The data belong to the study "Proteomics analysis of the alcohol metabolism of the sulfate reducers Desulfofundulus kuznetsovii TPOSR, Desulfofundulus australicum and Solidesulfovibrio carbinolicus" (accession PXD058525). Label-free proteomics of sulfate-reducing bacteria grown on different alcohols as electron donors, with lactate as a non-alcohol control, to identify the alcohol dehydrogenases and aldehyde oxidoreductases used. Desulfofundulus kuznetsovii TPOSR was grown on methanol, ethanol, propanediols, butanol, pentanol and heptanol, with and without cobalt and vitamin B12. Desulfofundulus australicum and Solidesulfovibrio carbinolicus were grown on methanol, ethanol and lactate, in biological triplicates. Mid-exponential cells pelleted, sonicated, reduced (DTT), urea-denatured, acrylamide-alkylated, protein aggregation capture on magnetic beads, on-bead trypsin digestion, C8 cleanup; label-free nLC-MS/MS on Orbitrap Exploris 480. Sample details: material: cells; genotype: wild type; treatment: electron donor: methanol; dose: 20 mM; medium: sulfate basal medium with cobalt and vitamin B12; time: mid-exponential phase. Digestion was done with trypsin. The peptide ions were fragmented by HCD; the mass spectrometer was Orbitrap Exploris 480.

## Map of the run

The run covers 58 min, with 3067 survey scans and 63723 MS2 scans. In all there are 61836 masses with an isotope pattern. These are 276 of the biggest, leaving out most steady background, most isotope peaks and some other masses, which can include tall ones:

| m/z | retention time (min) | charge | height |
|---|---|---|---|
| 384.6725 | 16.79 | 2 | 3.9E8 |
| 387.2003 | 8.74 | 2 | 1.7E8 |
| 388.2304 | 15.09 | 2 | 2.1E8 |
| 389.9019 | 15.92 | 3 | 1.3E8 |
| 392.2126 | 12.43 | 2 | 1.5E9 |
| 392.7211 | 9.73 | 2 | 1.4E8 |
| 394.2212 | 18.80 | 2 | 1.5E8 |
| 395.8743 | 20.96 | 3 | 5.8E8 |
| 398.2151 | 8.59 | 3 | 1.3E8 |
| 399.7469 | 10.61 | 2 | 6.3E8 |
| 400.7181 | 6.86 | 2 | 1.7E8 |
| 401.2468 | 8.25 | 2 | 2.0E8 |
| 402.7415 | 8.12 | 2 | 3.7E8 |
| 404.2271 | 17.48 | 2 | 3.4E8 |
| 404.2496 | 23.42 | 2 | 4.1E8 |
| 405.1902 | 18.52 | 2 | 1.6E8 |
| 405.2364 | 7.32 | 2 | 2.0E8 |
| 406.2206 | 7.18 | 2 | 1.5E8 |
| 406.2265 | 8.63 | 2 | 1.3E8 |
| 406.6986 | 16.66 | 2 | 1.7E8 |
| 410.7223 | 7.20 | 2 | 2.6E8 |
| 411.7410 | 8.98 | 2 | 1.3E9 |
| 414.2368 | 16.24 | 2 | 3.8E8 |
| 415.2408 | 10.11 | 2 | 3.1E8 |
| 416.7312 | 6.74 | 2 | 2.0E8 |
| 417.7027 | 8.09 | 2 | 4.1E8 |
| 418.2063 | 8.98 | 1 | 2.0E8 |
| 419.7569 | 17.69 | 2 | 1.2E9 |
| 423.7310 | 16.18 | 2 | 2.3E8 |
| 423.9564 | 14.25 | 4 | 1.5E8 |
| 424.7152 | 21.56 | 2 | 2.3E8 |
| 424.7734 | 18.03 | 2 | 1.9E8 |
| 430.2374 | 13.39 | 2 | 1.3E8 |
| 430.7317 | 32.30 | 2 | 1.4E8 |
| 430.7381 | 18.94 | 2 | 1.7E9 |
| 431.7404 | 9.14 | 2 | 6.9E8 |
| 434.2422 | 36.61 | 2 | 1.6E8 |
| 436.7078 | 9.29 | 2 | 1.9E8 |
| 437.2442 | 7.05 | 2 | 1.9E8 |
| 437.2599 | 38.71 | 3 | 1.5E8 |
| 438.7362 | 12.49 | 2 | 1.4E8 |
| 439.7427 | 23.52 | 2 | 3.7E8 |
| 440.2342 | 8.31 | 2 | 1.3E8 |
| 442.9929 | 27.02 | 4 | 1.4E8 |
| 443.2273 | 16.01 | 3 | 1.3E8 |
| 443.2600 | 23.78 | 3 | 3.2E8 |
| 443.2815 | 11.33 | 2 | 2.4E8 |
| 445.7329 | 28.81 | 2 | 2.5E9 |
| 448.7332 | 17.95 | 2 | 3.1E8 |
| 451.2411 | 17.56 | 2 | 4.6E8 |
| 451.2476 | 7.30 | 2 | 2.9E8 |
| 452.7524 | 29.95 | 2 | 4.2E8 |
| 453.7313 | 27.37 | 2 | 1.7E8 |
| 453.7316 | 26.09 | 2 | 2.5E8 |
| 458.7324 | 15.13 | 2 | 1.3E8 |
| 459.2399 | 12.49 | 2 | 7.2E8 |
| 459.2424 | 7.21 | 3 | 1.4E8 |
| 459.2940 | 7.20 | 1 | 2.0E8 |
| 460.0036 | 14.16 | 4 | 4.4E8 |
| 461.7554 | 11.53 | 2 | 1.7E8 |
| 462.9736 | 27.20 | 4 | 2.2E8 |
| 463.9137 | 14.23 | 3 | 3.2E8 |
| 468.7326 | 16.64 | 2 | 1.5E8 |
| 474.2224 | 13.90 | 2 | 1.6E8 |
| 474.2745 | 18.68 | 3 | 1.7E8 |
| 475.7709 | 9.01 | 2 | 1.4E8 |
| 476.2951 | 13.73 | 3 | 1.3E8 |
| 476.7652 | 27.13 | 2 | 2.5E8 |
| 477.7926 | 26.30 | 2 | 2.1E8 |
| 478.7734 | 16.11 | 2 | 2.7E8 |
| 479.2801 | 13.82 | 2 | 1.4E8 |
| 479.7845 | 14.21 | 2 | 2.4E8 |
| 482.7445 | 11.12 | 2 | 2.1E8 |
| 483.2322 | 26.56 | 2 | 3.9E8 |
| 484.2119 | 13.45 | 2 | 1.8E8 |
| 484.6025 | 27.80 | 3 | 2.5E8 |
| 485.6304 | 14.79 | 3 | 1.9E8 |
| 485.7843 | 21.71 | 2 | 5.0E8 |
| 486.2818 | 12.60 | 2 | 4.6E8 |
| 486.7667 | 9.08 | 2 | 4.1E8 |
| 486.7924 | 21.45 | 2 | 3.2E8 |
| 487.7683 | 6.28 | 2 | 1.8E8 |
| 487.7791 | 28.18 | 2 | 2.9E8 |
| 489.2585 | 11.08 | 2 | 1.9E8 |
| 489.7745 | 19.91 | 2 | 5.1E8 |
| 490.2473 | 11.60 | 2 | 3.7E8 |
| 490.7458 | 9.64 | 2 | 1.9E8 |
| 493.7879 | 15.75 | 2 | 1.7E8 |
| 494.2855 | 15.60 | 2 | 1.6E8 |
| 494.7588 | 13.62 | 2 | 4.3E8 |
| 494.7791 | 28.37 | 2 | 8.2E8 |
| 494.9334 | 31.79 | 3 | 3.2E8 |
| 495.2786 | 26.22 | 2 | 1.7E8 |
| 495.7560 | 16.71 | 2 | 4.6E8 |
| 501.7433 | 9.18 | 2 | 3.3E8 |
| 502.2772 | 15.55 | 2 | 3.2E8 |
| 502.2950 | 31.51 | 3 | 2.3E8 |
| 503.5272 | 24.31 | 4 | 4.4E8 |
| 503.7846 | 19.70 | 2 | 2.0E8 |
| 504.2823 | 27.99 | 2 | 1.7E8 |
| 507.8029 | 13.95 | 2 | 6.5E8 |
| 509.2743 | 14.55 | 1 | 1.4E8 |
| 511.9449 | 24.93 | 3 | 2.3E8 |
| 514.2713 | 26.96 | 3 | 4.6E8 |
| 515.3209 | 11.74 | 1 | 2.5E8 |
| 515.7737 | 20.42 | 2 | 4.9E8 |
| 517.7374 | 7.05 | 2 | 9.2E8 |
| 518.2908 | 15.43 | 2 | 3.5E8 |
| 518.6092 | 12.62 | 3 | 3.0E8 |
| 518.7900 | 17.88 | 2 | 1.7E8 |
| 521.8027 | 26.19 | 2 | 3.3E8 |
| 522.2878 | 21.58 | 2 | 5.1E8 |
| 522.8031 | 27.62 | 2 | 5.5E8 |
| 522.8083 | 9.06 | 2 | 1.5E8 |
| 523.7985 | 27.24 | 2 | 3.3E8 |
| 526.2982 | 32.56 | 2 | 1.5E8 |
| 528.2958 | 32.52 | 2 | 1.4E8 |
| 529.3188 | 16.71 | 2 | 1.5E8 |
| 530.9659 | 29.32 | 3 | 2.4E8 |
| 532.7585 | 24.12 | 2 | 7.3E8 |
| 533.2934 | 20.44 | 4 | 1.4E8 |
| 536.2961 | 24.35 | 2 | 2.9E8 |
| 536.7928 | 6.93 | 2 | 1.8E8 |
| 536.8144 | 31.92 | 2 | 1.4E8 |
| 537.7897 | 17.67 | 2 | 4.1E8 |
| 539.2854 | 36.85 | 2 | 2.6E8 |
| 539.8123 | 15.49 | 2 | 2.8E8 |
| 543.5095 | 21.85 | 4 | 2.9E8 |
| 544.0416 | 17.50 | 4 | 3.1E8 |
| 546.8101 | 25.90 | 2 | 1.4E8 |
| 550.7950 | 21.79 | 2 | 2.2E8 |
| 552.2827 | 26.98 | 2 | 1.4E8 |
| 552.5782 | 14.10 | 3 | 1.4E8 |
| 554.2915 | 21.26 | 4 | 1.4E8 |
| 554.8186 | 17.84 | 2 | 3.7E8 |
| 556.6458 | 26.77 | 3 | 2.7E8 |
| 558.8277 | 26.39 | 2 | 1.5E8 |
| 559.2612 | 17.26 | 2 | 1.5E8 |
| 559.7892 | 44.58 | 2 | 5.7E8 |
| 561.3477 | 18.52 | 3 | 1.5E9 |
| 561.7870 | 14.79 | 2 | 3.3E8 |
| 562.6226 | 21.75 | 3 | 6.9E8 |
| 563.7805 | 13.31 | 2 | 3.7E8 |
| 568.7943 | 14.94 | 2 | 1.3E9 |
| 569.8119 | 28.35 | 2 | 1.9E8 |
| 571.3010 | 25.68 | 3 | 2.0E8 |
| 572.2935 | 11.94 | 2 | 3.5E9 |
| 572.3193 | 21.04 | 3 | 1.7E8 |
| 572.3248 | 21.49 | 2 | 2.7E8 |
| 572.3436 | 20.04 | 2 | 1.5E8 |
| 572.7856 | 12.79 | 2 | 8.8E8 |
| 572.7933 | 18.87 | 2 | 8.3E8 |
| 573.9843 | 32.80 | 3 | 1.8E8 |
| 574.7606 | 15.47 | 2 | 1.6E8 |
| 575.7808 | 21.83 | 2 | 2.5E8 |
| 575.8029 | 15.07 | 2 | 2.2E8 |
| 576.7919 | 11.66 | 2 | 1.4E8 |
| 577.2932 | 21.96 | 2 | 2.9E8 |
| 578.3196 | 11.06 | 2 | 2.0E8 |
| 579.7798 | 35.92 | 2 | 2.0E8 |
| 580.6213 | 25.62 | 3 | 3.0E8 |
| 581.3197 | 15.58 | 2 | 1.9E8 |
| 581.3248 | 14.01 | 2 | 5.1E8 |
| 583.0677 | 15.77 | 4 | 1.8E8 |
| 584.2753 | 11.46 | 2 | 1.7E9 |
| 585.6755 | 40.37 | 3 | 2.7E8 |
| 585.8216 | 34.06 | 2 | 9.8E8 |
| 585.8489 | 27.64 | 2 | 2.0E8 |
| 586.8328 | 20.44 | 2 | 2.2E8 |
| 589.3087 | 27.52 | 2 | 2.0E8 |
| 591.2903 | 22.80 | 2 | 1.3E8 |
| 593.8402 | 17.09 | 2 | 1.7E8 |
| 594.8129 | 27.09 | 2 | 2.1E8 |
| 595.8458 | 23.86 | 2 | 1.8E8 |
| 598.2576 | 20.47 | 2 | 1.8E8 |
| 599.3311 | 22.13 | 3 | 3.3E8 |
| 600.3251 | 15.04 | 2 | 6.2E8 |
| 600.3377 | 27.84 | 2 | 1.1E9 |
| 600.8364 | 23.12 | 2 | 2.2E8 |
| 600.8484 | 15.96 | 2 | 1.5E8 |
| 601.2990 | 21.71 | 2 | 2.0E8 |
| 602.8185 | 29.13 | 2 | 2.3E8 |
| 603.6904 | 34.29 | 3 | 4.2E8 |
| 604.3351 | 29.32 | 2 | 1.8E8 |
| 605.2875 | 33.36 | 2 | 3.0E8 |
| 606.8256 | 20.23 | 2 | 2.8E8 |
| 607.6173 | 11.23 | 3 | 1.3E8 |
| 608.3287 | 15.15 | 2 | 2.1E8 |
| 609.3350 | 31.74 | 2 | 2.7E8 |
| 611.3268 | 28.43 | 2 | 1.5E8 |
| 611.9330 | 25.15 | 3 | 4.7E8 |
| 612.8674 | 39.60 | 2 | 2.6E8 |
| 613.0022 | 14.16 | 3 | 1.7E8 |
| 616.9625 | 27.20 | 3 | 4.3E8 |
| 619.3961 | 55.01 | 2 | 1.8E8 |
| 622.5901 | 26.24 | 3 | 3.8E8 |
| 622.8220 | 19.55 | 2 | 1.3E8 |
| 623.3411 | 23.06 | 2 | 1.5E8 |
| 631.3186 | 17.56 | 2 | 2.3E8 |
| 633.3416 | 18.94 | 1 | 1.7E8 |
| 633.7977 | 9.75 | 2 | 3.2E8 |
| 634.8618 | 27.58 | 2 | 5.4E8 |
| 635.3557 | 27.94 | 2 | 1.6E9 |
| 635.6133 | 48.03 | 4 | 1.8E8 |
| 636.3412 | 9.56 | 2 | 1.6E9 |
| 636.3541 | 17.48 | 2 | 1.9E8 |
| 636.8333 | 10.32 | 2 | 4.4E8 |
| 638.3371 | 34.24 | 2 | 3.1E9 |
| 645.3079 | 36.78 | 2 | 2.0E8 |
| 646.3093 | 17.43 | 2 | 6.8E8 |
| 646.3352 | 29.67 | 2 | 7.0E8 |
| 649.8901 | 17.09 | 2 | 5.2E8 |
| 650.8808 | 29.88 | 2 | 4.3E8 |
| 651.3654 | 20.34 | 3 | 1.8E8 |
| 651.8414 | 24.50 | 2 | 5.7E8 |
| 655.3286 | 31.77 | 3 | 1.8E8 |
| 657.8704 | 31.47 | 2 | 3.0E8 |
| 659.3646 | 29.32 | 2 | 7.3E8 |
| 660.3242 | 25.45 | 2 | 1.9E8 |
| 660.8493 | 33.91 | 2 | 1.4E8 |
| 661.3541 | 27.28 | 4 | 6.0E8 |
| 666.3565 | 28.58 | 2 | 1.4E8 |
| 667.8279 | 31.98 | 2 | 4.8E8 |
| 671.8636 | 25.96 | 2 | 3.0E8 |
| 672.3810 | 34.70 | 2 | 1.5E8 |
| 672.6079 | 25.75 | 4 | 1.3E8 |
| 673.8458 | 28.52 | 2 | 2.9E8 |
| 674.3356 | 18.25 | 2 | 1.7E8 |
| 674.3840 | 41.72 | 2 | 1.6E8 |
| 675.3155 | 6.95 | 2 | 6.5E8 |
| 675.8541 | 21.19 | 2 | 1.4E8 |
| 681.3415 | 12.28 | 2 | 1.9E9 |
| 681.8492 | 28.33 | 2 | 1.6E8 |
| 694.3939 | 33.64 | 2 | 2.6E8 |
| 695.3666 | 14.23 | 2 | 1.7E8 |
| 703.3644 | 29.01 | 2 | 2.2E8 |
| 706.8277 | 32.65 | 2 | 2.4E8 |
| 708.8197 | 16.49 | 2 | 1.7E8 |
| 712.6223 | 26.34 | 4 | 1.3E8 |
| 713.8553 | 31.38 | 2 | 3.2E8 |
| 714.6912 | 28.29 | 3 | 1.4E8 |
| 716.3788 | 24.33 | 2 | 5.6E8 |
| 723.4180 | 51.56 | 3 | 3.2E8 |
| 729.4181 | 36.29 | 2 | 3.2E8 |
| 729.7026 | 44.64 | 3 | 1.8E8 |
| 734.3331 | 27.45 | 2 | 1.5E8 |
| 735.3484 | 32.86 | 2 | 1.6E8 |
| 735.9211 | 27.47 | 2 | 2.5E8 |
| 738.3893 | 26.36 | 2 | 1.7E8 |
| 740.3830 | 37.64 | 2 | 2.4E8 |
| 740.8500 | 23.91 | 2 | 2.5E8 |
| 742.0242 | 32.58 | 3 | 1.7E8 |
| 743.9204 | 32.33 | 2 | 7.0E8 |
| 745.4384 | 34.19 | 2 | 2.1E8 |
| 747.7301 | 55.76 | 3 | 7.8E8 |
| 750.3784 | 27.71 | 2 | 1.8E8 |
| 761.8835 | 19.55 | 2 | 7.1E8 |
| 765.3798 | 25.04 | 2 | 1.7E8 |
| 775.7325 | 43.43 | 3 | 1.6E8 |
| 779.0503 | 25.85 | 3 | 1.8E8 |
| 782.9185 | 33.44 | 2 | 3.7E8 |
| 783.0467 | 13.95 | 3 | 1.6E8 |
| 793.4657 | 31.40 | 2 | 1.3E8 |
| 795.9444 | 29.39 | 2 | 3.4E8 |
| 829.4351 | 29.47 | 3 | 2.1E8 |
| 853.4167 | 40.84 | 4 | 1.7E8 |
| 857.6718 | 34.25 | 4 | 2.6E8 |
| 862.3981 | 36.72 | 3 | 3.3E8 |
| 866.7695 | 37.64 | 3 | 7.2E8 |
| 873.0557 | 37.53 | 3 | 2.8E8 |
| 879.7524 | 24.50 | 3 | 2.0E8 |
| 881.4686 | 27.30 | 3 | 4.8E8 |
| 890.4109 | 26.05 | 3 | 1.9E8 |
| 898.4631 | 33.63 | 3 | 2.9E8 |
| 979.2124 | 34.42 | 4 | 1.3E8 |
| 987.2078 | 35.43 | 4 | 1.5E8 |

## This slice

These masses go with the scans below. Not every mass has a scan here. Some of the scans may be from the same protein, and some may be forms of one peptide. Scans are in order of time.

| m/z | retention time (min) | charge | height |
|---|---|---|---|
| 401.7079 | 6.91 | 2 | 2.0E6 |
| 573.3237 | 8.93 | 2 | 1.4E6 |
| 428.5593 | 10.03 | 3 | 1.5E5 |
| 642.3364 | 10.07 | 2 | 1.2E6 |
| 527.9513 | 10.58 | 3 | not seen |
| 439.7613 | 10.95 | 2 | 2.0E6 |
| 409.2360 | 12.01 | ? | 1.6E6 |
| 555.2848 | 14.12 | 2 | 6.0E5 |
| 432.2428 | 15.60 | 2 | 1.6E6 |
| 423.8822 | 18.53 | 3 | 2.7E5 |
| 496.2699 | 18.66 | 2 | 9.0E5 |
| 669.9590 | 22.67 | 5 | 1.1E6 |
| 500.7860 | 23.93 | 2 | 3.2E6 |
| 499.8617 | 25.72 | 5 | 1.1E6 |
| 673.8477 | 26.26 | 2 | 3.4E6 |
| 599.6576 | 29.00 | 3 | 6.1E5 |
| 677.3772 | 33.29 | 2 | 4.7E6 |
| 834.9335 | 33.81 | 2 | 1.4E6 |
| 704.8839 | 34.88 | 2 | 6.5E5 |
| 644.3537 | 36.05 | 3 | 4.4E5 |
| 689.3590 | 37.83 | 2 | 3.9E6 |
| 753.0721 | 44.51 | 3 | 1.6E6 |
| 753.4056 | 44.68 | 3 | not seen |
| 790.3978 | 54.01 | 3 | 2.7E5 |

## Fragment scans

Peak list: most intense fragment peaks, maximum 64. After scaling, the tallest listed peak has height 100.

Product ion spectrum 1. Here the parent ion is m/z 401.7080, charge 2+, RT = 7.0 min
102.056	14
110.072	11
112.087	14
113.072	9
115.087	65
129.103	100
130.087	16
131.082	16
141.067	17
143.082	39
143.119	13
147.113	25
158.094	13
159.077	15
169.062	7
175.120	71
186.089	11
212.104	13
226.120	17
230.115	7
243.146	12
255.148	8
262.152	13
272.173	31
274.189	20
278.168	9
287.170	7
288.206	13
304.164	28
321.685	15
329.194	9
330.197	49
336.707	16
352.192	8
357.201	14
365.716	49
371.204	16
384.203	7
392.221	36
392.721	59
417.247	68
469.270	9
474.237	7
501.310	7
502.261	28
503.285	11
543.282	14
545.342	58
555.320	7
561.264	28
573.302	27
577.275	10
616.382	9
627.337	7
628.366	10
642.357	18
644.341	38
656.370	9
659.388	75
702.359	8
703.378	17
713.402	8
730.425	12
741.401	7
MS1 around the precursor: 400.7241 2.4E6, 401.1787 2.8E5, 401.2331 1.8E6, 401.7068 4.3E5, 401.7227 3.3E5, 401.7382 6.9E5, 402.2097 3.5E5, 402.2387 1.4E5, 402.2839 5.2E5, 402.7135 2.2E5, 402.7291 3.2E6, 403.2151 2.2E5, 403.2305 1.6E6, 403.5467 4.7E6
Peak labels: {"imm(E)": 102.056, "imm(R-17)": 112.087, "a(2)": 131.082, "b(2)-18": 141.067, "y(1)-17": 158.094, "b(2)": 159.077, "y(1)": 175.120, "b(3)-18": 212.104, "b(3)": 230.115, "y(2)-17": 255.148, "y(2)": 272.173, "y(4)": 502.261, "y(5)": 573.302, "y(6)": 644.341}
Peptide: GTAATEPR (prob. 0.80)

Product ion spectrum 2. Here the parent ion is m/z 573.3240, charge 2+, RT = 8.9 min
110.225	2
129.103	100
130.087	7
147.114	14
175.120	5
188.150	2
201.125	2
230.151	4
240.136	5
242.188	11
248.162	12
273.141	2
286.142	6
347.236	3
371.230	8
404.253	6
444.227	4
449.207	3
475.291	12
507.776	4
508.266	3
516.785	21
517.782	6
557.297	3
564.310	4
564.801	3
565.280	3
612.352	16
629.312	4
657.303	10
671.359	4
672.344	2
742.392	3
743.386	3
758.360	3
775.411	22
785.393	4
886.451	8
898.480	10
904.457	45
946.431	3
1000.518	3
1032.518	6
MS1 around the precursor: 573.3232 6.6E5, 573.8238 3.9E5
Peak labels: {"y(1)-18": 129.103, "y(1)-17": 130.087, "y(1)": 147.114, "internal-VT": 201.125, "y(2)-18": 230.151, "b(2)": 242.188, "y(2)": 248.162, "y(3)": 347.236, "b(3)": 371.230, "y(4)": 404.253, "y(5)": 475.291, "y(9)-18^2": 507.776, "y(9)-17^2": 508.266, "y(9)^2": 516.785, "parent-18^2": 564.310, "y(6)": 612.352, "b(5)": 671.359, "b(6)": 742.392, "y(7)": 775.411, "y(8)-18": 886.451, "b(8)": 898.480, "y(8)": 904.457}
Peptide: LKEYHAGVTK (prob. 0.99)

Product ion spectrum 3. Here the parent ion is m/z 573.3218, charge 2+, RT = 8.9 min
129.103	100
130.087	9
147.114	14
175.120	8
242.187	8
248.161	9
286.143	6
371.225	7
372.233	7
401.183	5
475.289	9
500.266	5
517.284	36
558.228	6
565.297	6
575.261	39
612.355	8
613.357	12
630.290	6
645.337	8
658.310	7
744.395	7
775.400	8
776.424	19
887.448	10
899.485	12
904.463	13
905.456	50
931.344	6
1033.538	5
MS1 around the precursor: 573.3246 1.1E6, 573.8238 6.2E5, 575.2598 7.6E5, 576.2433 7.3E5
Same precursor as scan 2 and at about the same time. Recurring here: that scan's b(2), b(3), y(1), y(2), y(5), y(6), y(7) and y(8).
Peak labels: {"y(1)-18": 129.103, "y(1)-17": 130.087, "y(1)": 147.114, "b(2)": 242.187, "y(2)": 248.161, "b(3)": 371.225, "y(5)": 475.289, "b(9)^2": 500.266, "y(6)": 612.355, "y(7)": 775.400, "y(8)": 904.463}
Peptide: LKEYHAGVTK (prob. 0.99)

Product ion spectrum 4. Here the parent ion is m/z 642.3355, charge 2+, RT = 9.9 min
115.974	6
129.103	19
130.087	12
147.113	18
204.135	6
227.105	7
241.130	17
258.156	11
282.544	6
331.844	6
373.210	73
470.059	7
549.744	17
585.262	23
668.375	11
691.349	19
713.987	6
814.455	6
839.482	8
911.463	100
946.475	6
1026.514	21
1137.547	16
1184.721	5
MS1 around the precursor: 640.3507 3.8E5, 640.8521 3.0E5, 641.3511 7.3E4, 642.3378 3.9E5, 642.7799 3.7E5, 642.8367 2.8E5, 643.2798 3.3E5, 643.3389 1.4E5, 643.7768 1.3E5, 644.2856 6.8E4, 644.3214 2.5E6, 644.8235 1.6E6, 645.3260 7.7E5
Peak labels: {"y(1)-18": 129.103, "y(1)-17": 130.087, "y(1)": 147.113, "internal-PE": 227.105, "b(2)-17": 241.130, "b(2)": 258.156, "y(3)": 373.210, "b(6)": 668.375, "b(8)": 911.463, "y(9)": 1026.514, "b(10)": 1137.547}
Peptide: TRPLAEQDPEK (prob. 0.90)

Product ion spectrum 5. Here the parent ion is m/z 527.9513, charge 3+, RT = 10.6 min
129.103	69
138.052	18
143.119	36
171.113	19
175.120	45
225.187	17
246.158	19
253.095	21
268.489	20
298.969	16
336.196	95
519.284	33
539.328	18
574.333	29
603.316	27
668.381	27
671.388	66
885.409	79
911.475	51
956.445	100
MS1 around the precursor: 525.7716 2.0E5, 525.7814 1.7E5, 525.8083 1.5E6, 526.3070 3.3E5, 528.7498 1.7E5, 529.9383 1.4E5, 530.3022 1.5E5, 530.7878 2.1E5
Relative to scan 4, the neutral mass is about 298.18 Da heavier. Recurring here: scan 4's b(6) and b(8). Shifted by that mass: that scan's y(3) to 671.388 (y(6) here).
Peak labels: {"y(1)": 175.120, "y(2)": 246.158, "y(6)^2": 336.196, "b(5)": 539.328, "y(5)": 574.333, "b(6)": 668.381, "y(6)": 671.388, "b(8)": 911.475}
Peptide: TRPLAEQDPEKAAR (prob. 0.90)

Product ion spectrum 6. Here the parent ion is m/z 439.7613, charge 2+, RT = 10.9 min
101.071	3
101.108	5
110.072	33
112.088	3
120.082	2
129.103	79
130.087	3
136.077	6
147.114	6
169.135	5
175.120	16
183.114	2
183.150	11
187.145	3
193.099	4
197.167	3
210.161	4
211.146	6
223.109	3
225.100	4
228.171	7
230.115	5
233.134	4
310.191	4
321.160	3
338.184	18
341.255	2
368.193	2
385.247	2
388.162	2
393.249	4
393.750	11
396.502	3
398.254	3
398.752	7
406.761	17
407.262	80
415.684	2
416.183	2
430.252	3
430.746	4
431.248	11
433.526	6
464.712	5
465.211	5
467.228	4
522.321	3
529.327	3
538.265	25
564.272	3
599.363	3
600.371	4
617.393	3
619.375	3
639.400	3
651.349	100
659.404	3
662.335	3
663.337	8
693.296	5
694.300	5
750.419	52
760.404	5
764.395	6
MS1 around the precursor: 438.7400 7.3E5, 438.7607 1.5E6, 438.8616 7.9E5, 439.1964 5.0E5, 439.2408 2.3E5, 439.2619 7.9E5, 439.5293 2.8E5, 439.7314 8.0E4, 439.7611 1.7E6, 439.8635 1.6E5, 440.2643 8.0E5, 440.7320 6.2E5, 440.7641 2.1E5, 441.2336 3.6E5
Peak labels: {"a(1)": 101.108, "imm(R-17)": 112.088, "imm(Y)": 136.077, "y(1)": 175.120, "b(2)-18": 210.161, "b(2)-17": 211.146, "b(2)": 228.171, "y(2)-17": 321.160, "y(2)": 338.184, "b(3)": 341.255, "parent-17^2": 431.248, "y(3)": 467.228, "y(4)": 538.265, "y(5)": 651.349, "y(6)": 750.419}
Peptide: KVIAEYR (prob. 0.99)

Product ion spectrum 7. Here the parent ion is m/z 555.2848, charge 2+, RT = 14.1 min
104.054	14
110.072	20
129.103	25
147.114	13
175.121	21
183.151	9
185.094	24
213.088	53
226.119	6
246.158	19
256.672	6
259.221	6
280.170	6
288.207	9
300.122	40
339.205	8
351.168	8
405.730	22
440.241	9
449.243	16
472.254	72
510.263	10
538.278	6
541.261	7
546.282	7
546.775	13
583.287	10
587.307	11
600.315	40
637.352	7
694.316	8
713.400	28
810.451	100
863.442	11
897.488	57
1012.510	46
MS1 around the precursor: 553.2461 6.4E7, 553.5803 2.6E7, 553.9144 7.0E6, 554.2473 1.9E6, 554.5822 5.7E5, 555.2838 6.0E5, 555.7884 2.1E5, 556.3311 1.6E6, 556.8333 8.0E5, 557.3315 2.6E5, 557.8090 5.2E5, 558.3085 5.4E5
Peak labels: {"y(1)": 175.121, "a(2)": 185.094, "b(2)": 213.088, "internal-QP": 226.119, "y(2)": 246.158, "b(3)": 300.122, "internal-PIQ": 339.205, "y(7)^2": 405.730, "y(8)-18^2": 440.241, "y(8)^2": 449.243, "y(4)": 472.254, "b(5)": 510.263, "parent-18^2": 546.282, "parent-17^2": 546.775, "y(5)-17": 583.287, "y(5)": 600.315, "y(6)": 713.400, "y(7)": 810.451, "y(8)": 897.488, "y(9)": 1012.510}
Peptide: PDSPIQPEAR (prob. 0.99)

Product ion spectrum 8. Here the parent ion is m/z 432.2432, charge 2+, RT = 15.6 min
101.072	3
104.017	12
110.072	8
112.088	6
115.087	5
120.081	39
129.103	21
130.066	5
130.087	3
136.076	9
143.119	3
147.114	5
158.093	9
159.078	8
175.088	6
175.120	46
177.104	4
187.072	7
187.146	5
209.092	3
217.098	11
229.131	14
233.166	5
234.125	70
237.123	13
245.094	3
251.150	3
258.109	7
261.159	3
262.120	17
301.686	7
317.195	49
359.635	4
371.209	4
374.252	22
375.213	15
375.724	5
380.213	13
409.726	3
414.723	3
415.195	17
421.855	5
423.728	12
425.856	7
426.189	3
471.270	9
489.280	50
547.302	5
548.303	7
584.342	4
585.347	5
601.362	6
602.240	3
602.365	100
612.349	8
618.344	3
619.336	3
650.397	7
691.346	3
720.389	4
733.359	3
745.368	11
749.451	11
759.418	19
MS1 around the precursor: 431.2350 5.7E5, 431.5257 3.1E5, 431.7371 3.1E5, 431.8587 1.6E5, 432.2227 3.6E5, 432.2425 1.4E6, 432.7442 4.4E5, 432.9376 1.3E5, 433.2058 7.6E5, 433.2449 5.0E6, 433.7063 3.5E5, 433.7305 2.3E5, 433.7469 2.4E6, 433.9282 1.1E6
Peak labels: {"imm(R-17)": 112.088, "imm(F)": 120.081, "y(1)-17": 158.093, "internal-DA-28": 159.078, "y(1)": 175.120, "internal-DA": 187.072, "internal-FL-28": 233.166, "a(2)": 234.125, "b(2)-17": 245.094, "internal-FL": 261.159, "b(2)": 262.120, "y(5)^2": 301.686, "y(3)": 374.252, "parent-17^2": 423.728, "y(4)-18": 471.270, "y(4)": 489.280, "y(5)": 602.365}
Peptide: NFLDAKR (prob. 0.98)

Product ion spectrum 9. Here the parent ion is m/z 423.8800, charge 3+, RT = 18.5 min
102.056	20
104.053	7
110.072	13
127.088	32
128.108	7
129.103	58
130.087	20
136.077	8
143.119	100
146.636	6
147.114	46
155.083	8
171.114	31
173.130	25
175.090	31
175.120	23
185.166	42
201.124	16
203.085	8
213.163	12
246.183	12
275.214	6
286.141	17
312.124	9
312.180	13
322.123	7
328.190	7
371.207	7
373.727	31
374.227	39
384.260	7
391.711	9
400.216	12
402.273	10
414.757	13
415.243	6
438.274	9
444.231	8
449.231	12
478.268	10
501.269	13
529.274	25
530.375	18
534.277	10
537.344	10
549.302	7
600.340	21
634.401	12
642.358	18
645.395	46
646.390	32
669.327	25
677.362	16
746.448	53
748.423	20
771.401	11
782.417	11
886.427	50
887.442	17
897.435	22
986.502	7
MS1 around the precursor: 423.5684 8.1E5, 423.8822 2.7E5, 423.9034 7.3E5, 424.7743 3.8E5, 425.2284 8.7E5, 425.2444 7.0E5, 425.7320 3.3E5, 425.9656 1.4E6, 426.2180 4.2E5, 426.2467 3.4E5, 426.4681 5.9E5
Peak labels: {"imm(M)": 104.053, "imm(H)": 110.072, "imm(Y)": 136.077, "a(2)": 175.090, "y(1)": 175.120, "b(2)": 203.085, "y(2)": 312.180, "y(6)^2": 391.711, "y(3)": 449.231, "y(9)^2": 534.277, "y(5)": 669.327, "y(6)": 782.417, "y(7)": 897.435}
Peptide: AMGIDIGYHHR (prob. 0.99)
Probably mixed in: AVIVDEIGTHSK/3 at m/z 423.57, with y(1) 147.114, b(2) 171.114, y(3) 371.207, y(5) 529.274, y(6) 642.358, y(7) 771.401, y(8) 886.427

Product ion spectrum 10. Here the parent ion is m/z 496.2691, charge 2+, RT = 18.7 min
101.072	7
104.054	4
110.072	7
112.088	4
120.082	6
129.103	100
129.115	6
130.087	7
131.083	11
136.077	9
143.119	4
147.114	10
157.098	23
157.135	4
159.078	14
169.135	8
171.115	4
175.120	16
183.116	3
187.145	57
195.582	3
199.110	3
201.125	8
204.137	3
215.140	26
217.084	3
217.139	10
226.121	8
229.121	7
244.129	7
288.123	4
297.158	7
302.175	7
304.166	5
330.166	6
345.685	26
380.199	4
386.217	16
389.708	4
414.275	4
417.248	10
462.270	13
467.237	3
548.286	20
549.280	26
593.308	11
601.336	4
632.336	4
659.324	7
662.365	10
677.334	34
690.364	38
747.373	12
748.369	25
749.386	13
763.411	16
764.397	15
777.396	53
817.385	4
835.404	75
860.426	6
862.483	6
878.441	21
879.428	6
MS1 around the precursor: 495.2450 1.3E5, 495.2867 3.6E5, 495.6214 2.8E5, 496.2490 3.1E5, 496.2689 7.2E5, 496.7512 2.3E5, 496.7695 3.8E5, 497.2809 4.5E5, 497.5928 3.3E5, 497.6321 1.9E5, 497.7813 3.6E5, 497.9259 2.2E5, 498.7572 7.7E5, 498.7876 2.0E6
Peak labels: {"imm(R-17)": 112.088, "imm(R)": 129.115, "imm(Y)": 136.077, "y(1)": 175.120, "a(2)": 201.125, "b(2)": 229.121, "a(3)": 302.175, "b(3)": 330.166, "y(3)": 386.217, "y(4)": 549.280, "y(5)": 662.365, "y(6)": 763.411, "y(7)-18": 860.426, "y(7)": 878.441}
Peptide: IDTLYPNR (prob. 0.95)

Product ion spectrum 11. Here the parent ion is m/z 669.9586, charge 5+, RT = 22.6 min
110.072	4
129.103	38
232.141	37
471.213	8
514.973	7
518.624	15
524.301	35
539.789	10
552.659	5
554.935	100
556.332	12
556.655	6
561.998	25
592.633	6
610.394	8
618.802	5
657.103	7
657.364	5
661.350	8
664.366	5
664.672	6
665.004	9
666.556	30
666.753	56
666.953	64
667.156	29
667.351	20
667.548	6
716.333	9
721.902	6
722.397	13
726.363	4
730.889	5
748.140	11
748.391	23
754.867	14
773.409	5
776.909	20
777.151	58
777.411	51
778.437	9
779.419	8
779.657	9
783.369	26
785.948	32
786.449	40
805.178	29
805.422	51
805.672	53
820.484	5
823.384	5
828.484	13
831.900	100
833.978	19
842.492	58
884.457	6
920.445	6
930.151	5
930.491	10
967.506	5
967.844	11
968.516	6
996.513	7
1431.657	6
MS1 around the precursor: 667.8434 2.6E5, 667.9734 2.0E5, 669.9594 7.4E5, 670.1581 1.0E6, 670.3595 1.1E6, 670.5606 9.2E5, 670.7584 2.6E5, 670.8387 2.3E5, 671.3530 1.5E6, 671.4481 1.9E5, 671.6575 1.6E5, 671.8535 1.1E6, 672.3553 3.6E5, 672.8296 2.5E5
Peak labels: {"imm(H)": 110.072, "y(2)": 232.141, "b(14)^3": 524.301, "y(16)^3": 554.935, "b(15)^3": 561.998, "y(17)^3": 592.633, "y(11)^2": 618.802, "parent-17^5": 666.556, "parent-17^5 M+1": 666.753, "parent-17^5 M+2": 666.953, "parent-17^5 M+3": 667.156, "y(6)": 722.397, "y(13)^2": 726.363, "y(14)^2": 754.867, "y(15)^2": 783.369, "b(14)^2": 785.948, "b(14)^2 M+1": 786.449, "y(16)-17^2": 823.384, "y(16)^2": 831.900, "b(15)-17^2": 833.978, "b(15)^2": 842.492, "b(27)^3": 967.506, "b(27)^3 M+1": 967.844, "b(9)": 968.516}
Peptide: KIDAGERPTRPVLHLPGGSQGGREDYLVDGR (prob. 0.90)

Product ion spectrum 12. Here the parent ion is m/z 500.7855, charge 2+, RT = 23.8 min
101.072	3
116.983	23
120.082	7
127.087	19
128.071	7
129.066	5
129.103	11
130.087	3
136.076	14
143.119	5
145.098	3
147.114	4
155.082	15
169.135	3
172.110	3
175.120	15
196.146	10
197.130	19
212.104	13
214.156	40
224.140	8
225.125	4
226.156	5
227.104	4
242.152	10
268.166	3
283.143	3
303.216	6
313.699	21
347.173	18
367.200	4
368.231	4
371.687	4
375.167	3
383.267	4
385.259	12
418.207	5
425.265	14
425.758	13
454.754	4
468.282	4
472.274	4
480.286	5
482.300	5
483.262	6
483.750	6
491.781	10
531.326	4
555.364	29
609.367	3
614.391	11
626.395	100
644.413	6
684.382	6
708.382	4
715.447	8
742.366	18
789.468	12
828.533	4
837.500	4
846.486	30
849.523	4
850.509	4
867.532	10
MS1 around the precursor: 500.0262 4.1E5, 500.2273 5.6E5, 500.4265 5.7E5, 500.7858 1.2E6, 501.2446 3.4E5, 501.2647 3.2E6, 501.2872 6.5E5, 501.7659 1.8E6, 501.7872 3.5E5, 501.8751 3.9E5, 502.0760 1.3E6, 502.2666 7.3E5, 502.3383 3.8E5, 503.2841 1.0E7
Peak labels: {"internal-AG-28": 101.072, "a(2)": 127.087, "internal-AG": 129.066, "imm(Y)": 136.076, "b(2)": 155.082, "y(1)": 175.120, "b(3)": 212.104, "internal-AGI": 242.152, "internal-GIP": 268.166, "a(4)": 347.173, "y(3)-17": 368.231, "b(4)": 375.167, "y(3)": 385.259, "y(9)^2": 472.274, "parent-18^2": 491.781, "y(5)": 555.364, "y(6)-17": 609.367, "y(6)": 626.395, "y(7)": 789.468, "y(8)": 846.486}
Peptide: GPGYAGIPIR (prob. 0.99)

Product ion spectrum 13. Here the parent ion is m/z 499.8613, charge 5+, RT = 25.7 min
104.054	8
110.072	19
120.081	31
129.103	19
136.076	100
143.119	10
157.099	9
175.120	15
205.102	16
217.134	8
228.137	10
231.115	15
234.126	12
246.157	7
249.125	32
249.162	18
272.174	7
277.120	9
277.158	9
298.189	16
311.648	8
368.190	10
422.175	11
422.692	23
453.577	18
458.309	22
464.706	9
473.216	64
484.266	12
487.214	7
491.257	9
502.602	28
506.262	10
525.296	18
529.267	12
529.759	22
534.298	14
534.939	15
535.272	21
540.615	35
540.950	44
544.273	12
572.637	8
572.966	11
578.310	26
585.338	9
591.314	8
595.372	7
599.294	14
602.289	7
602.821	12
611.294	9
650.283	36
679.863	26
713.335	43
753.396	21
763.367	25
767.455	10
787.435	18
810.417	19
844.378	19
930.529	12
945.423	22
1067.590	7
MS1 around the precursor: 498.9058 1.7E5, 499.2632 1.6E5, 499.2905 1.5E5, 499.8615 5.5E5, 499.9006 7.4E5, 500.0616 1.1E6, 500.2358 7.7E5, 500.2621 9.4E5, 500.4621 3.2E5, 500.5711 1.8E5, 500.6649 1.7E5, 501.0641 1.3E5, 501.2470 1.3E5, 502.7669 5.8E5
Peak labels: {"imm(H)": 110.072, "imm(F)": 120.081, "imm(Y)": 136.076, "y(1)": 175.120, "internal-LN": 228.137, "internal-YL-28": 249.162, "internal-YL": 277.158, "y(5)^2": 298.189, "y(12)^3": 453.577, "y(4)": 458.309, "internal-HYAT": 473.216, "b(5)": 487.214, "y(13)^3": 502.602, "y(9)-18^2": 525.296, "y(9)^2": 534.298, "y(14)^3": 540.615, "y(14)^3 M+1": 540.950, "y(15)^3": 578.310, "y(5)": 595.372, "y(10)^2": 602.821, "b(6)": 650.283, "y(12)^2": 679.863, "y(13)^2": 753.396, "b(7)": 763.367, "y(7)": 767.455, "y(14)^2": 810.417, "y(8)": 930.529, "y(9)": 1067.590}
Peptide: AKDGDYLLNFGPHHYATHGIIR (prob. 0.99)
Probably mixed in: EFYLTMNDTHAR/3 at m/z 499.90, with y(2) 246.157, b(2) 277.120, y(4) 484.266, y(5) 599.294, y(6) 713.335, y(7) 844.378, y(8) 945.423

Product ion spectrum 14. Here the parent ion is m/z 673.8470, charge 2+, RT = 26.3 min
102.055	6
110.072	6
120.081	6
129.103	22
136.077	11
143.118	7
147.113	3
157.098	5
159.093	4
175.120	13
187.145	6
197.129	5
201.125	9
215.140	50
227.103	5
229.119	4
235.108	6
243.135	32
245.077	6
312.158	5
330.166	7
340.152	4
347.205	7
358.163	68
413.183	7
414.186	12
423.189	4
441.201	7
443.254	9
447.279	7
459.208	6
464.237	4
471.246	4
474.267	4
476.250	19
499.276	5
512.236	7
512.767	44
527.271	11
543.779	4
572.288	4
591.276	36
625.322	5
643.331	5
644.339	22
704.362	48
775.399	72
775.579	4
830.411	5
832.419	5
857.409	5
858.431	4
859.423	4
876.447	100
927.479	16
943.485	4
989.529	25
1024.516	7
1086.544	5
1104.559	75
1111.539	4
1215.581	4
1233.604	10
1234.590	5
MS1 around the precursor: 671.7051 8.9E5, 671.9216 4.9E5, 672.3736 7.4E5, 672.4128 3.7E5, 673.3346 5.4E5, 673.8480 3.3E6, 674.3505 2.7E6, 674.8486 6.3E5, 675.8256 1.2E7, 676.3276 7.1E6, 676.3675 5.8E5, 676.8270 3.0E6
Peak labels: {"imm(E)": 102.055, "y(1)": 175.120, "internal-DL-28": 201.125, "a(2)": 215.140, "internal-DL": 229.119, "b(2)": 243.135, "internal-ED": 245.077, "a(3)": 330.166, "b(3)-18": 340.152, "y(3)": 347.205, "b(3)": 358.163, "a(4)": 443.254, "internal-EDLT": 459.208, "b(4)": 471.246, "y(4)": 476.250, "y(10)-18^2": 543.779, "y(5)": 591.276, "b(6)-18": 625.322, "b(6)": 643.331, "y(6)": 704.362, "y(7)": 775.399, "y(8)-18": 858.431, "y(8)-17": 859.423, "y(8)": 876.447, "y(9)": 989.529, "y(10)-18": 1086.544, "y(10)": 1104.559, "y(11)-18": 1215.581, "y(11)": 1233.604}
Peptide: LEDLTAIDETAR (prob. 0.99)

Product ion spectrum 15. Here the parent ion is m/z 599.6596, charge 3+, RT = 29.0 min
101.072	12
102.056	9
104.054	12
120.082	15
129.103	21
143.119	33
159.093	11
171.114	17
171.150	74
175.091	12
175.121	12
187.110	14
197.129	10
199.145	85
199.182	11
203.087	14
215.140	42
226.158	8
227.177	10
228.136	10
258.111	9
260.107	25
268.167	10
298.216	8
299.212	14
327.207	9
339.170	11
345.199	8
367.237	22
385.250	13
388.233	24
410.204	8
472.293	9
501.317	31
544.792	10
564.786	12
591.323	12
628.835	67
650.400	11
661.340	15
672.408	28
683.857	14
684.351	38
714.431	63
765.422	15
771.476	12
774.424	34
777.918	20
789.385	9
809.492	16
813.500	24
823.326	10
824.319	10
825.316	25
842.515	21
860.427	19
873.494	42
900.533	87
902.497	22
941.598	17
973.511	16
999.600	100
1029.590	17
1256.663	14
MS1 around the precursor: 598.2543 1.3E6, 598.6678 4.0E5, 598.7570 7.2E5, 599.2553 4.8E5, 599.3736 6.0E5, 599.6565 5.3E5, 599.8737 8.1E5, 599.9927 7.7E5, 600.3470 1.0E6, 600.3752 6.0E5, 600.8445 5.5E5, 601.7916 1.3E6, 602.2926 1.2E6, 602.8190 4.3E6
Peak labels: {"imm(Q)": 101.072, "a(1)": 102.056, "imm(F)": 120.082, "y(1)-18": 129.103, "imm(W)": 159.093, "a(2)": 215.140, "y(8)^2": 544.792, "y(10)^2": 628.835, "y(5)": 650.400, "y(11)-18^2": 683.857, "y(11)-17^2": 684.351, "y(6)": 765.422, "y(13)^2": 777.918, "y(7)": 902.497, "y(10)": 1256.663}
Peptide: EIGLQPAWHDFSIRK (prob. 0.90)
Probably mixed in: VVVSVNVIGGVR/2 at m/z 599.37, with y(1) 175.121, b(2) 199.145, b(3) 298.216, b(4) 385.250, y(4) 388.233, y(5) 501.317, y(7) 714.431, y(8) 813.500, y(9) 900.533, y(10) 999.600

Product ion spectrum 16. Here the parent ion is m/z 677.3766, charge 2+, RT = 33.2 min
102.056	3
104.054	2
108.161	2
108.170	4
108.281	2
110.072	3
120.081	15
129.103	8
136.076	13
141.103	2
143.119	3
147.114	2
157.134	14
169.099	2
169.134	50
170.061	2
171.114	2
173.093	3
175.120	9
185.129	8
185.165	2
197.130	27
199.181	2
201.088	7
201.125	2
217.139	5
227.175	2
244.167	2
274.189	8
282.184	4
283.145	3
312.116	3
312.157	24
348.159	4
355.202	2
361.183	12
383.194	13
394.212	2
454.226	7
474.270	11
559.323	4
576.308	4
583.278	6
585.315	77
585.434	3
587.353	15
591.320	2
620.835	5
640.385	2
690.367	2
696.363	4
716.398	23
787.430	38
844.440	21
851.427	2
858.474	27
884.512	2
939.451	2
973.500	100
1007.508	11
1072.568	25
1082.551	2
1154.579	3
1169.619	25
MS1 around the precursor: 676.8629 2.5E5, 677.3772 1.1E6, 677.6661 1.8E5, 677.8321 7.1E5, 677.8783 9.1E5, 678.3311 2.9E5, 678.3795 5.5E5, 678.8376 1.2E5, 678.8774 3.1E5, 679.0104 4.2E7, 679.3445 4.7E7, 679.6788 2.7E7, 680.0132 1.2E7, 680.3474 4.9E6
Peak labels: {"imm(E)": 102.056, "internal-AP-28": 141.103, "internal-LG-28": 143.119, "a(2)": 157.134, "internal-AP": 169.099, "internal-PV-28": 169.134, "internal-LG": 171.114, "internal-AE-28": 173.093, "y(1)": 175.120, "b(2)": 185.129, "internal-PV": 197.130, "internal-IL-28": 199.181, "internal-AE": 201.088, "internal-IL": 227.175, "b(3)": 282.184, "internal-PVD": 312.157, "y(3)": 361.183, "internal-APVD": 383.194, "y(4)": 474.270, "y(11)-18^2": 576.308, "internal-PVDAAE": 583.278, "y(11)^2": 585.315, "y(5)": 587.353, "y(12)^2": 620.835, "y(6)": 716.398, "y(7)": 787.430, "y(8)": 858.474, "y(9)": 973.500, "y(10)": 1072.568, "y(11)": 1169.619}
Peptide: LAPVDAAEILGER (prob. 0.99)

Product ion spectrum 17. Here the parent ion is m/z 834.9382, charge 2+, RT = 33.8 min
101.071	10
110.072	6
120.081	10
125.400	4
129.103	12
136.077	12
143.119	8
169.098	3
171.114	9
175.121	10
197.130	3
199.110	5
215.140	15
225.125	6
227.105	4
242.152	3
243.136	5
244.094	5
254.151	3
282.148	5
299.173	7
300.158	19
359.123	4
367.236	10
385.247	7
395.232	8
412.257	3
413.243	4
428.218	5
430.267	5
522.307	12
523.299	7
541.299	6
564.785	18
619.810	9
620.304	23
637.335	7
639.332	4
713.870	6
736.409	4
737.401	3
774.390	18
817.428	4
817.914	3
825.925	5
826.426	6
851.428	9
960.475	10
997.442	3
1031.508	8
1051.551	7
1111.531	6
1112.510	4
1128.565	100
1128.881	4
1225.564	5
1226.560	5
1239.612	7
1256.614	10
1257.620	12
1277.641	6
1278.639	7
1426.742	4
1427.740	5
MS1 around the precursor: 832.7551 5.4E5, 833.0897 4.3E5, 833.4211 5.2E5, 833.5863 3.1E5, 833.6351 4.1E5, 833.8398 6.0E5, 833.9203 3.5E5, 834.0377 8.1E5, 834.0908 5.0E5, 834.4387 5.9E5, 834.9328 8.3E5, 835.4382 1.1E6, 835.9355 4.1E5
Compared with scan 15, this peptide measures about 128.10 Da lighter. Shifted by that mass, divided by the ion's charge: that scan's y(5) to 522.307 (y(4) here), y(6) to 637.335 (y(5) here), y(7) to 774.390 (y(6) here), y(10) to 1128.565 (y(9) here), y(10)^2 to 564.785 (y(9)^2 here).
Peak labels: {"imm(Q)": 101.071, "imm(H)": 110.072, "imm(F)": 120.081, "internal-IG-28": 143.119, "internal-PA": 169.098, "internal-IG": 171.114, "y(1)": 175.121, "a(2)": 215.140, "b(2)-18": 225.125, "internal-LQ": 242.152, "b(2)": 243.136, "b(3)-18": 282.148, "internal-GLQ": 299.173, "b(3)": 300.158, "a(4)": 385.247, "b(4)-18": 395.232, "internal-IGLQ": 412.257, "b(4)": 413.243, "y(4)": 522.307, "b(5)": 541.299, "y(9)^2": 564.785, "y(10)-18^2": 619.810, "y(5)-17": 620.304, "y(5)": 637.335, "y(12)^2": 713.870, "y(6)": 774.390, "parent-18^2": 825.925, "parent-17^2": 826.426, "y(7)": 960.475, "y(8)": 1031.508, "y(9)-17": 1111.531, "y(9)": 1128.565, "y(10)-17": 1239.612, "y(10)": 1256.614, "y(10) M+1": 1257.620, "y(12)": 1426.742, "y(12) M+1": 1427.740}
Peptide: EIGLQPAWHDFSIR (prob. 0.99)

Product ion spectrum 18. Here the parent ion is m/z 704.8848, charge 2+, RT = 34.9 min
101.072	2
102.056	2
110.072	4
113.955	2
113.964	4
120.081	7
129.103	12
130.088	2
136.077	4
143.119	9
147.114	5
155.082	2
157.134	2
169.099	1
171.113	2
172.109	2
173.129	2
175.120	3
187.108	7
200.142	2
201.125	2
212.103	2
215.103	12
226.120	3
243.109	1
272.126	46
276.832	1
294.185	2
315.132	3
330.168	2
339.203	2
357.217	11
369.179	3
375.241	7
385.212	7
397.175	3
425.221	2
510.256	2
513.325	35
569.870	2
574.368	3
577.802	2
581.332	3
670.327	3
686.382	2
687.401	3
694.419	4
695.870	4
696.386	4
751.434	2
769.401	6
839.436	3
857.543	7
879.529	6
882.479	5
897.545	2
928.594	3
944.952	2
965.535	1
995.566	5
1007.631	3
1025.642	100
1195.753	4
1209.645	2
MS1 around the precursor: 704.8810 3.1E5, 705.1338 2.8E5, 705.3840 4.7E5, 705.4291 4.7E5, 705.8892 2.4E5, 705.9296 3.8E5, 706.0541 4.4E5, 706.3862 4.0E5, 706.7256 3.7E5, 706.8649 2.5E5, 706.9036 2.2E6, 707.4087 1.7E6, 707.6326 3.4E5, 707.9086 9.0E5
Peak labels: {"a(1)": 101.072, "imm(F)": 120.081, "y(1)-18": 129.103, "y(1)-17": 130.088, "y(1)": 147.114, "a(2)": 172.109, "y(2)": 294.185, "b(3)": 315.132, "b(4)-17": 397.175, "y(3)": 425.221, "b(5)-17": 510.256, "y(6)": 670.327, "parent-18^2": 695.870, "y(7)": 769.401, "y(8)": 882.479, "y(9)": 995.566}
Peptide: QADVLIVSGTMFK (prob. 0.90)

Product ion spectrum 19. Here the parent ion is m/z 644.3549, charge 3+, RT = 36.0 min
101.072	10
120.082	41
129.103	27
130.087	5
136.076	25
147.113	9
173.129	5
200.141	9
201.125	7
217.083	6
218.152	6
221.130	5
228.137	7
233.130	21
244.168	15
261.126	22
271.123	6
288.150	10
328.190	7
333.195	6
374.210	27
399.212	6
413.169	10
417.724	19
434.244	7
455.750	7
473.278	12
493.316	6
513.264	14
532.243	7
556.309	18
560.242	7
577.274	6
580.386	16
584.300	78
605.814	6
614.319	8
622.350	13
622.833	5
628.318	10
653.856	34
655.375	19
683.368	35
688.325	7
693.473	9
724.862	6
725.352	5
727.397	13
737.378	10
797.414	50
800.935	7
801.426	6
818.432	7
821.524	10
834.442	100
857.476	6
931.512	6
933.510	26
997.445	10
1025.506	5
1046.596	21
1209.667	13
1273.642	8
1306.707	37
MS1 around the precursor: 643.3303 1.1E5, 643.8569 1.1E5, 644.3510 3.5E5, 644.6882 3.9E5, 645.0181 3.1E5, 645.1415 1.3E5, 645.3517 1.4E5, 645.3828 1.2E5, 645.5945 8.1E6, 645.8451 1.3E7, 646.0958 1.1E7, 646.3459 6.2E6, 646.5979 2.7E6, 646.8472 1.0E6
Peak labels: {"imm(Q)": 101.072, "y(1)-18": 129.103, "y(1)-17": 130.087, "imm(Y)": 136.076, "y(1)": 147.113, "y(2)": 244.168, "y(5)-17": 560.242, "y(5)": 577.274, "b(6)": 580.386, "b(7)": 693.473, "b(8)": 821.524, "y(8)": 997.445, "b(11)-17": 1209.667}
Peptide: KIAPVALQLYEQMSDPK (prob. 0.85)

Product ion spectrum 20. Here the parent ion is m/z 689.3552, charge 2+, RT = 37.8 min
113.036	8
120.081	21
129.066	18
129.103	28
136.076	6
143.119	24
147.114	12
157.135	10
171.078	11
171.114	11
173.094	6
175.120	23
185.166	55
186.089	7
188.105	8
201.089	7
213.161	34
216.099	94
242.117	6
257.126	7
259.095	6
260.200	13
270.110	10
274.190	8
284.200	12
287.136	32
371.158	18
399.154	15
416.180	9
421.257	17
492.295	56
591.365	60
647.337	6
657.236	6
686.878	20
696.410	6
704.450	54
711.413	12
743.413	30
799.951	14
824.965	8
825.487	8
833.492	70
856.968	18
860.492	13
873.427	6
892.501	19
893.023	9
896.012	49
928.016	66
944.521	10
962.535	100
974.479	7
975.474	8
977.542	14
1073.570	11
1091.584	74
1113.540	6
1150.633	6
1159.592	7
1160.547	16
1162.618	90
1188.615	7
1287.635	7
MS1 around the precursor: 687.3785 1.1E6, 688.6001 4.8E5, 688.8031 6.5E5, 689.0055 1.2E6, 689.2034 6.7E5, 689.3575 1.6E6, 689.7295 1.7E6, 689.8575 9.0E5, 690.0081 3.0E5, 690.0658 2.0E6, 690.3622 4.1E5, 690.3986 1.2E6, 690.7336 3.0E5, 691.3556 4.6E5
Peak labels: {"imm(F)": 120.081, "internal-VA-28": 143.119, "internal-VA": 171.114, "internal-AE-28": 173.094, "y(1)": 175.120, "internal-LV-28": 185.166, "internal-NA": 186.089, "a(2)": 188.105, "internal-AE": 201.089, "internal-LV": 213.161, "b(2)": 216.099, "internal-EE": 259.095, "b(3)-17": 270.110, "y(2)": 274.190, "internal-LVA": 284.200, "b(3)": 287.136, "b(4)-17": 399.154, "b(4)": 416.180, "y(3)": 421.257, "y(4)": 492.295, "y(5)": 591.365, "b(6)-17": 657.236, "y(6)": 704.450, "y(7)": 833.492, "y(8)-18": 944.521, "y(8)": 962.535, "y(9)-18": 1073.570, "y(9)": 1091.584, "y(10)": 1162.618}
Peptide: TNAEEELVAFVR (prob. 0.99)

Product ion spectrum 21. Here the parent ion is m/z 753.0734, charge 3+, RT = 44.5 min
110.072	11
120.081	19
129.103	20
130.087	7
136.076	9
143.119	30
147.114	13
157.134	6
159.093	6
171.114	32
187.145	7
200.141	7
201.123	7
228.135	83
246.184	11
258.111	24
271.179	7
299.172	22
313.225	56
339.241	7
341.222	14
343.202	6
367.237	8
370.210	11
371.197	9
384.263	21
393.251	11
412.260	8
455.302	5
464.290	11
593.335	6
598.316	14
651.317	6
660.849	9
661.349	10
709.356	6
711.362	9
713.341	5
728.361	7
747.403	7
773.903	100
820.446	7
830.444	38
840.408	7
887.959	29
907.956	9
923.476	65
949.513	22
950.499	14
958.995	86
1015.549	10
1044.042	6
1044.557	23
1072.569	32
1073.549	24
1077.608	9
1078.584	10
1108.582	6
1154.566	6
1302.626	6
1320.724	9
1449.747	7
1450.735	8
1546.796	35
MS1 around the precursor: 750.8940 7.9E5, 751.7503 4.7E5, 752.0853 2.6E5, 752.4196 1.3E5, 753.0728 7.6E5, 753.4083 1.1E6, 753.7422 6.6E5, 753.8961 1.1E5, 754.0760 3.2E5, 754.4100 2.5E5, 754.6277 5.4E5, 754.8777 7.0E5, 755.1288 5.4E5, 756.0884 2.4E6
Peak labels: {"imm(F)": 120.081, "y(1)-18": 129.103, "y(1)-17": 130.087, "a(2)": 143.119, "y(1)": 147.114, "imm(W)": 159.093, "b(2)": 171.114, "a(3)": 200.141, "b(3)": 228.135, "y(2)": 246.184, "internal-EQ": 258.111, "internal-GGLA": 299.172, "a(4)": 313.225, "b(4)": 341.222, "internal-LAAD": 371.197, "a(5)": 384.263, "y(3)": 393.251, "b(5)": 412.260, "y(4)": 464.290, "y(5)": 593.335, "b(7)": 598.316, "y(11)^2": 660.849, "y(11)^2 M+1": 661.349, "parent-17^3": 747.403, "y(13)^2": 773.903, "y(7)": 820.446, "y(14)^2": 830.444, "y(15)^2": 887.959, "y(16)^2": 923.476, "y(8)": 949.513, "y(17)-17^2": 950.499, "y(17)^2": 958.995, "y(18)^2": 1015.549, "y(19)^2": 1044.042, "y(20)^2": 1072.569, "y(9)": 1077.608, "y(11)": 1320.724, "y(12)": 1449.747, "y(13)": 1546.796}
Peptide: LGGLAADLPEGWKEQVEAFVK (prob. 0.99)

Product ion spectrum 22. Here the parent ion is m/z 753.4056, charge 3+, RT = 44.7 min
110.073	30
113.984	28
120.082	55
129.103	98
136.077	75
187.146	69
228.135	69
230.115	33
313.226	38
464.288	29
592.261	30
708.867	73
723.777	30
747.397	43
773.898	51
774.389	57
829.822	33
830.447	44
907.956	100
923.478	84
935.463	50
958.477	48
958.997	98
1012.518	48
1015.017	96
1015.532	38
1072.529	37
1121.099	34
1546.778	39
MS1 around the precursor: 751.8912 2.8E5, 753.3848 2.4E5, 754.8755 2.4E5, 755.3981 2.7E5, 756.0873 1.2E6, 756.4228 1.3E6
Peak labels: {"imm(F)": 120.082, "y(1)-18": 129.103, "b(3)": 228.135, "y(4)": 464.288, "parent-17^3": 747.397, "y(13)^2": 773.898, "b(15)-18^2": 774.389, "y(14)^2": 830.447, "y(16)^2": 923.478, "y(17)^2": 958.997, "y(18)^2": 1015.532, "y(13)": 1546.778}
Peptide: LGGLAADLPEGWKEQVEAFVK at M+1 (prob. 0.90)

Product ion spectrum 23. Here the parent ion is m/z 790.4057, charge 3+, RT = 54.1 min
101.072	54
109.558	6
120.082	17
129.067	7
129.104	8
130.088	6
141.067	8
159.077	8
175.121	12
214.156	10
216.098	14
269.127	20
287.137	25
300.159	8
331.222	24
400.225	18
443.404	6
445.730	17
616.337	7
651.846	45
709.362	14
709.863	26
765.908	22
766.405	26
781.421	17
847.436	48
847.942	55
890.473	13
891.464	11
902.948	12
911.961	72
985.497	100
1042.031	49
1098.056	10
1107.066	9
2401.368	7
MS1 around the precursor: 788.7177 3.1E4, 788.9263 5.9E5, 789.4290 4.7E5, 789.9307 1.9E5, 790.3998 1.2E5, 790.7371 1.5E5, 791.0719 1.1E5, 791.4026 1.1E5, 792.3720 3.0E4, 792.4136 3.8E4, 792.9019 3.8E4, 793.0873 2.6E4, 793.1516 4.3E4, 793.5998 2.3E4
Peak labels: {"imm(Q)": 101.072, "imm(F)": 120.082, "b(2)-18": 141.067, "b(2)": 159.077, "y(1)": 175.121, "internal-SQ": 216.098, "b(3)-18": 269.127, "b(3)": 287.137, "internal-LDA": 300.159, "y(2)": 331.222, "b(4)": 400.225, "y(7)^2": 445.730, "y(10)^2": 616.337, "y(11)^2": 651.846, "y(12)^2": 709.362, "y(13)^2": 765.908, "y(13)^2 M+1": 766.405, "y(14)^2": 847.436, "y(14)^2 M+1": 847.942, "y(15)-18^2": 902.948, "y(15)^2": 911.961, "y(16)^2": 985.497, "y(17)^2": 1042.031, "b(19)^2": 1098.056}
Peptide: ASQLFEYLDALVEPAFEDRR (prob. 0.99)

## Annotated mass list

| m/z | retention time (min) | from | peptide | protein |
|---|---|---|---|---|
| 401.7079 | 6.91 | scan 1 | GTAATEPR (uncertain) | nuoD, if the peptide is right |
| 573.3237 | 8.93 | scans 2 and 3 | LKEYHAGVTK | nuoD |
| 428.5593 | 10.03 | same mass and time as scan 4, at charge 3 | TRPLAEQDPEK | Uncharacterized protein (A0A4P6HJN2) |
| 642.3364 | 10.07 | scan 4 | TRPLAEQDPEK | Uncharacterized protein (A0A4P6HJN2) |
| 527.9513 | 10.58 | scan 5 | TRPLAEQDPEKAAR | Uncharacterized protein (A0A4P6HJN2) |
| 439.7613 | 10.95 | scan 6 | KVIAEYR | Uncharacterized protein (A0A4P6HJN2) |
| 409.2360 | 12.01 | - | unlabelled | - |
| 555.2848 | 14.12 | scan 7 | PDSPIQPEAR | Uncharacterized protein (A0A4P6HJN2) |
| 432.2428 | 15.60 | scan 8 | NFLDAKR | Uncharacterized protein (A0A4P6HJN2) |
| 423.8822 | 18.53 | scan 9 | AMGIDIGYHHR | nuoD |
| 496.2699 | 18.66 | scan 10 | IDTLYPNR | Uncharacterized protein (A0A4P6HJN2) |
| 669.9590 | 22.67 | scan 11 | KIDAGERPTRPVLHLPGGSQGGREDYLVDGR | nuoD |
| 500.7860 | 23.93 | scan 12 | GPGYAGIPIR | nuoD |
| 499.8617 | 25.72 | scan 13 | AKDGDYLLNFGPHHYATHGIIR | nuoD |
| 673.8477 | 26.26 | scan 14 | LEDLTAIDETAR | nuoD |
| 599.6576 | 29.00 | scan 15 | EIGLQPAWHDFSIRK | Uncharacterized protein (A0A4P6HJN2) |
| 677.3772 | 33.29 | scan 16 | LAPVDAAEILGER | nuoD |
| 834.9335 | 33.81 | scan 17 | EIGLQPAWHDFSIR | Uncharacterized protein (A0A4P6HJN2) |
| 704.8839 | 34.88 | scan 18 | QADVLIVSGTMFK | nuoD |
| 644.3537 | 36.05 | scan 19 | KIAPVALQLYEQMSDPK | nuoD |
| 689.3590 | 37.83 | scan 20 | TNAEEELVAFVR | Uncharacterized protein (A0A4P6HJN2) |
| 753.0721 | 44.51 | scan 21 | LGGLAADLPEGWKEQVEAFVK | nuoD |
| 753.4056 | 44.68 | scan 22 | LGGLAADLPEGWKEQVEAFVK at M+1 | nuoD |
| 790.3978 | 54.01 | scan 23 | ASQLFEYLDALVEPAFEDRR | Uncharacterized protein (A0A4P6HJN2) |

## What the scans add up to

- Scans 2, 3, 9, 11, 12, 13, 14, 16, 18, 19, 21 and 22: 10 peptides of Multifunctional fusion protein (nuoD, A0A4P6I389, Solidesulfovibrio carbinolicus). These scans cover residues 62-91, 145-175, 183-192, 278-289, 392-426, 438-448, 559-579 and 585-594 of its 793 residues. Scan 1 may belong here too.
- Scans 4, 5, 6, 7, 8, 10, 15, 17, 20 and 23: 10 peptides of Uncharacterized protein (C3Y92_05220, A0A4P6HJN2, Solidesulfovibrio carbinolicus). These scans cover residues 2-11, 80-87, 151-170, 177-188, 217-223, 338-366 and 377-383 of its 388 residues.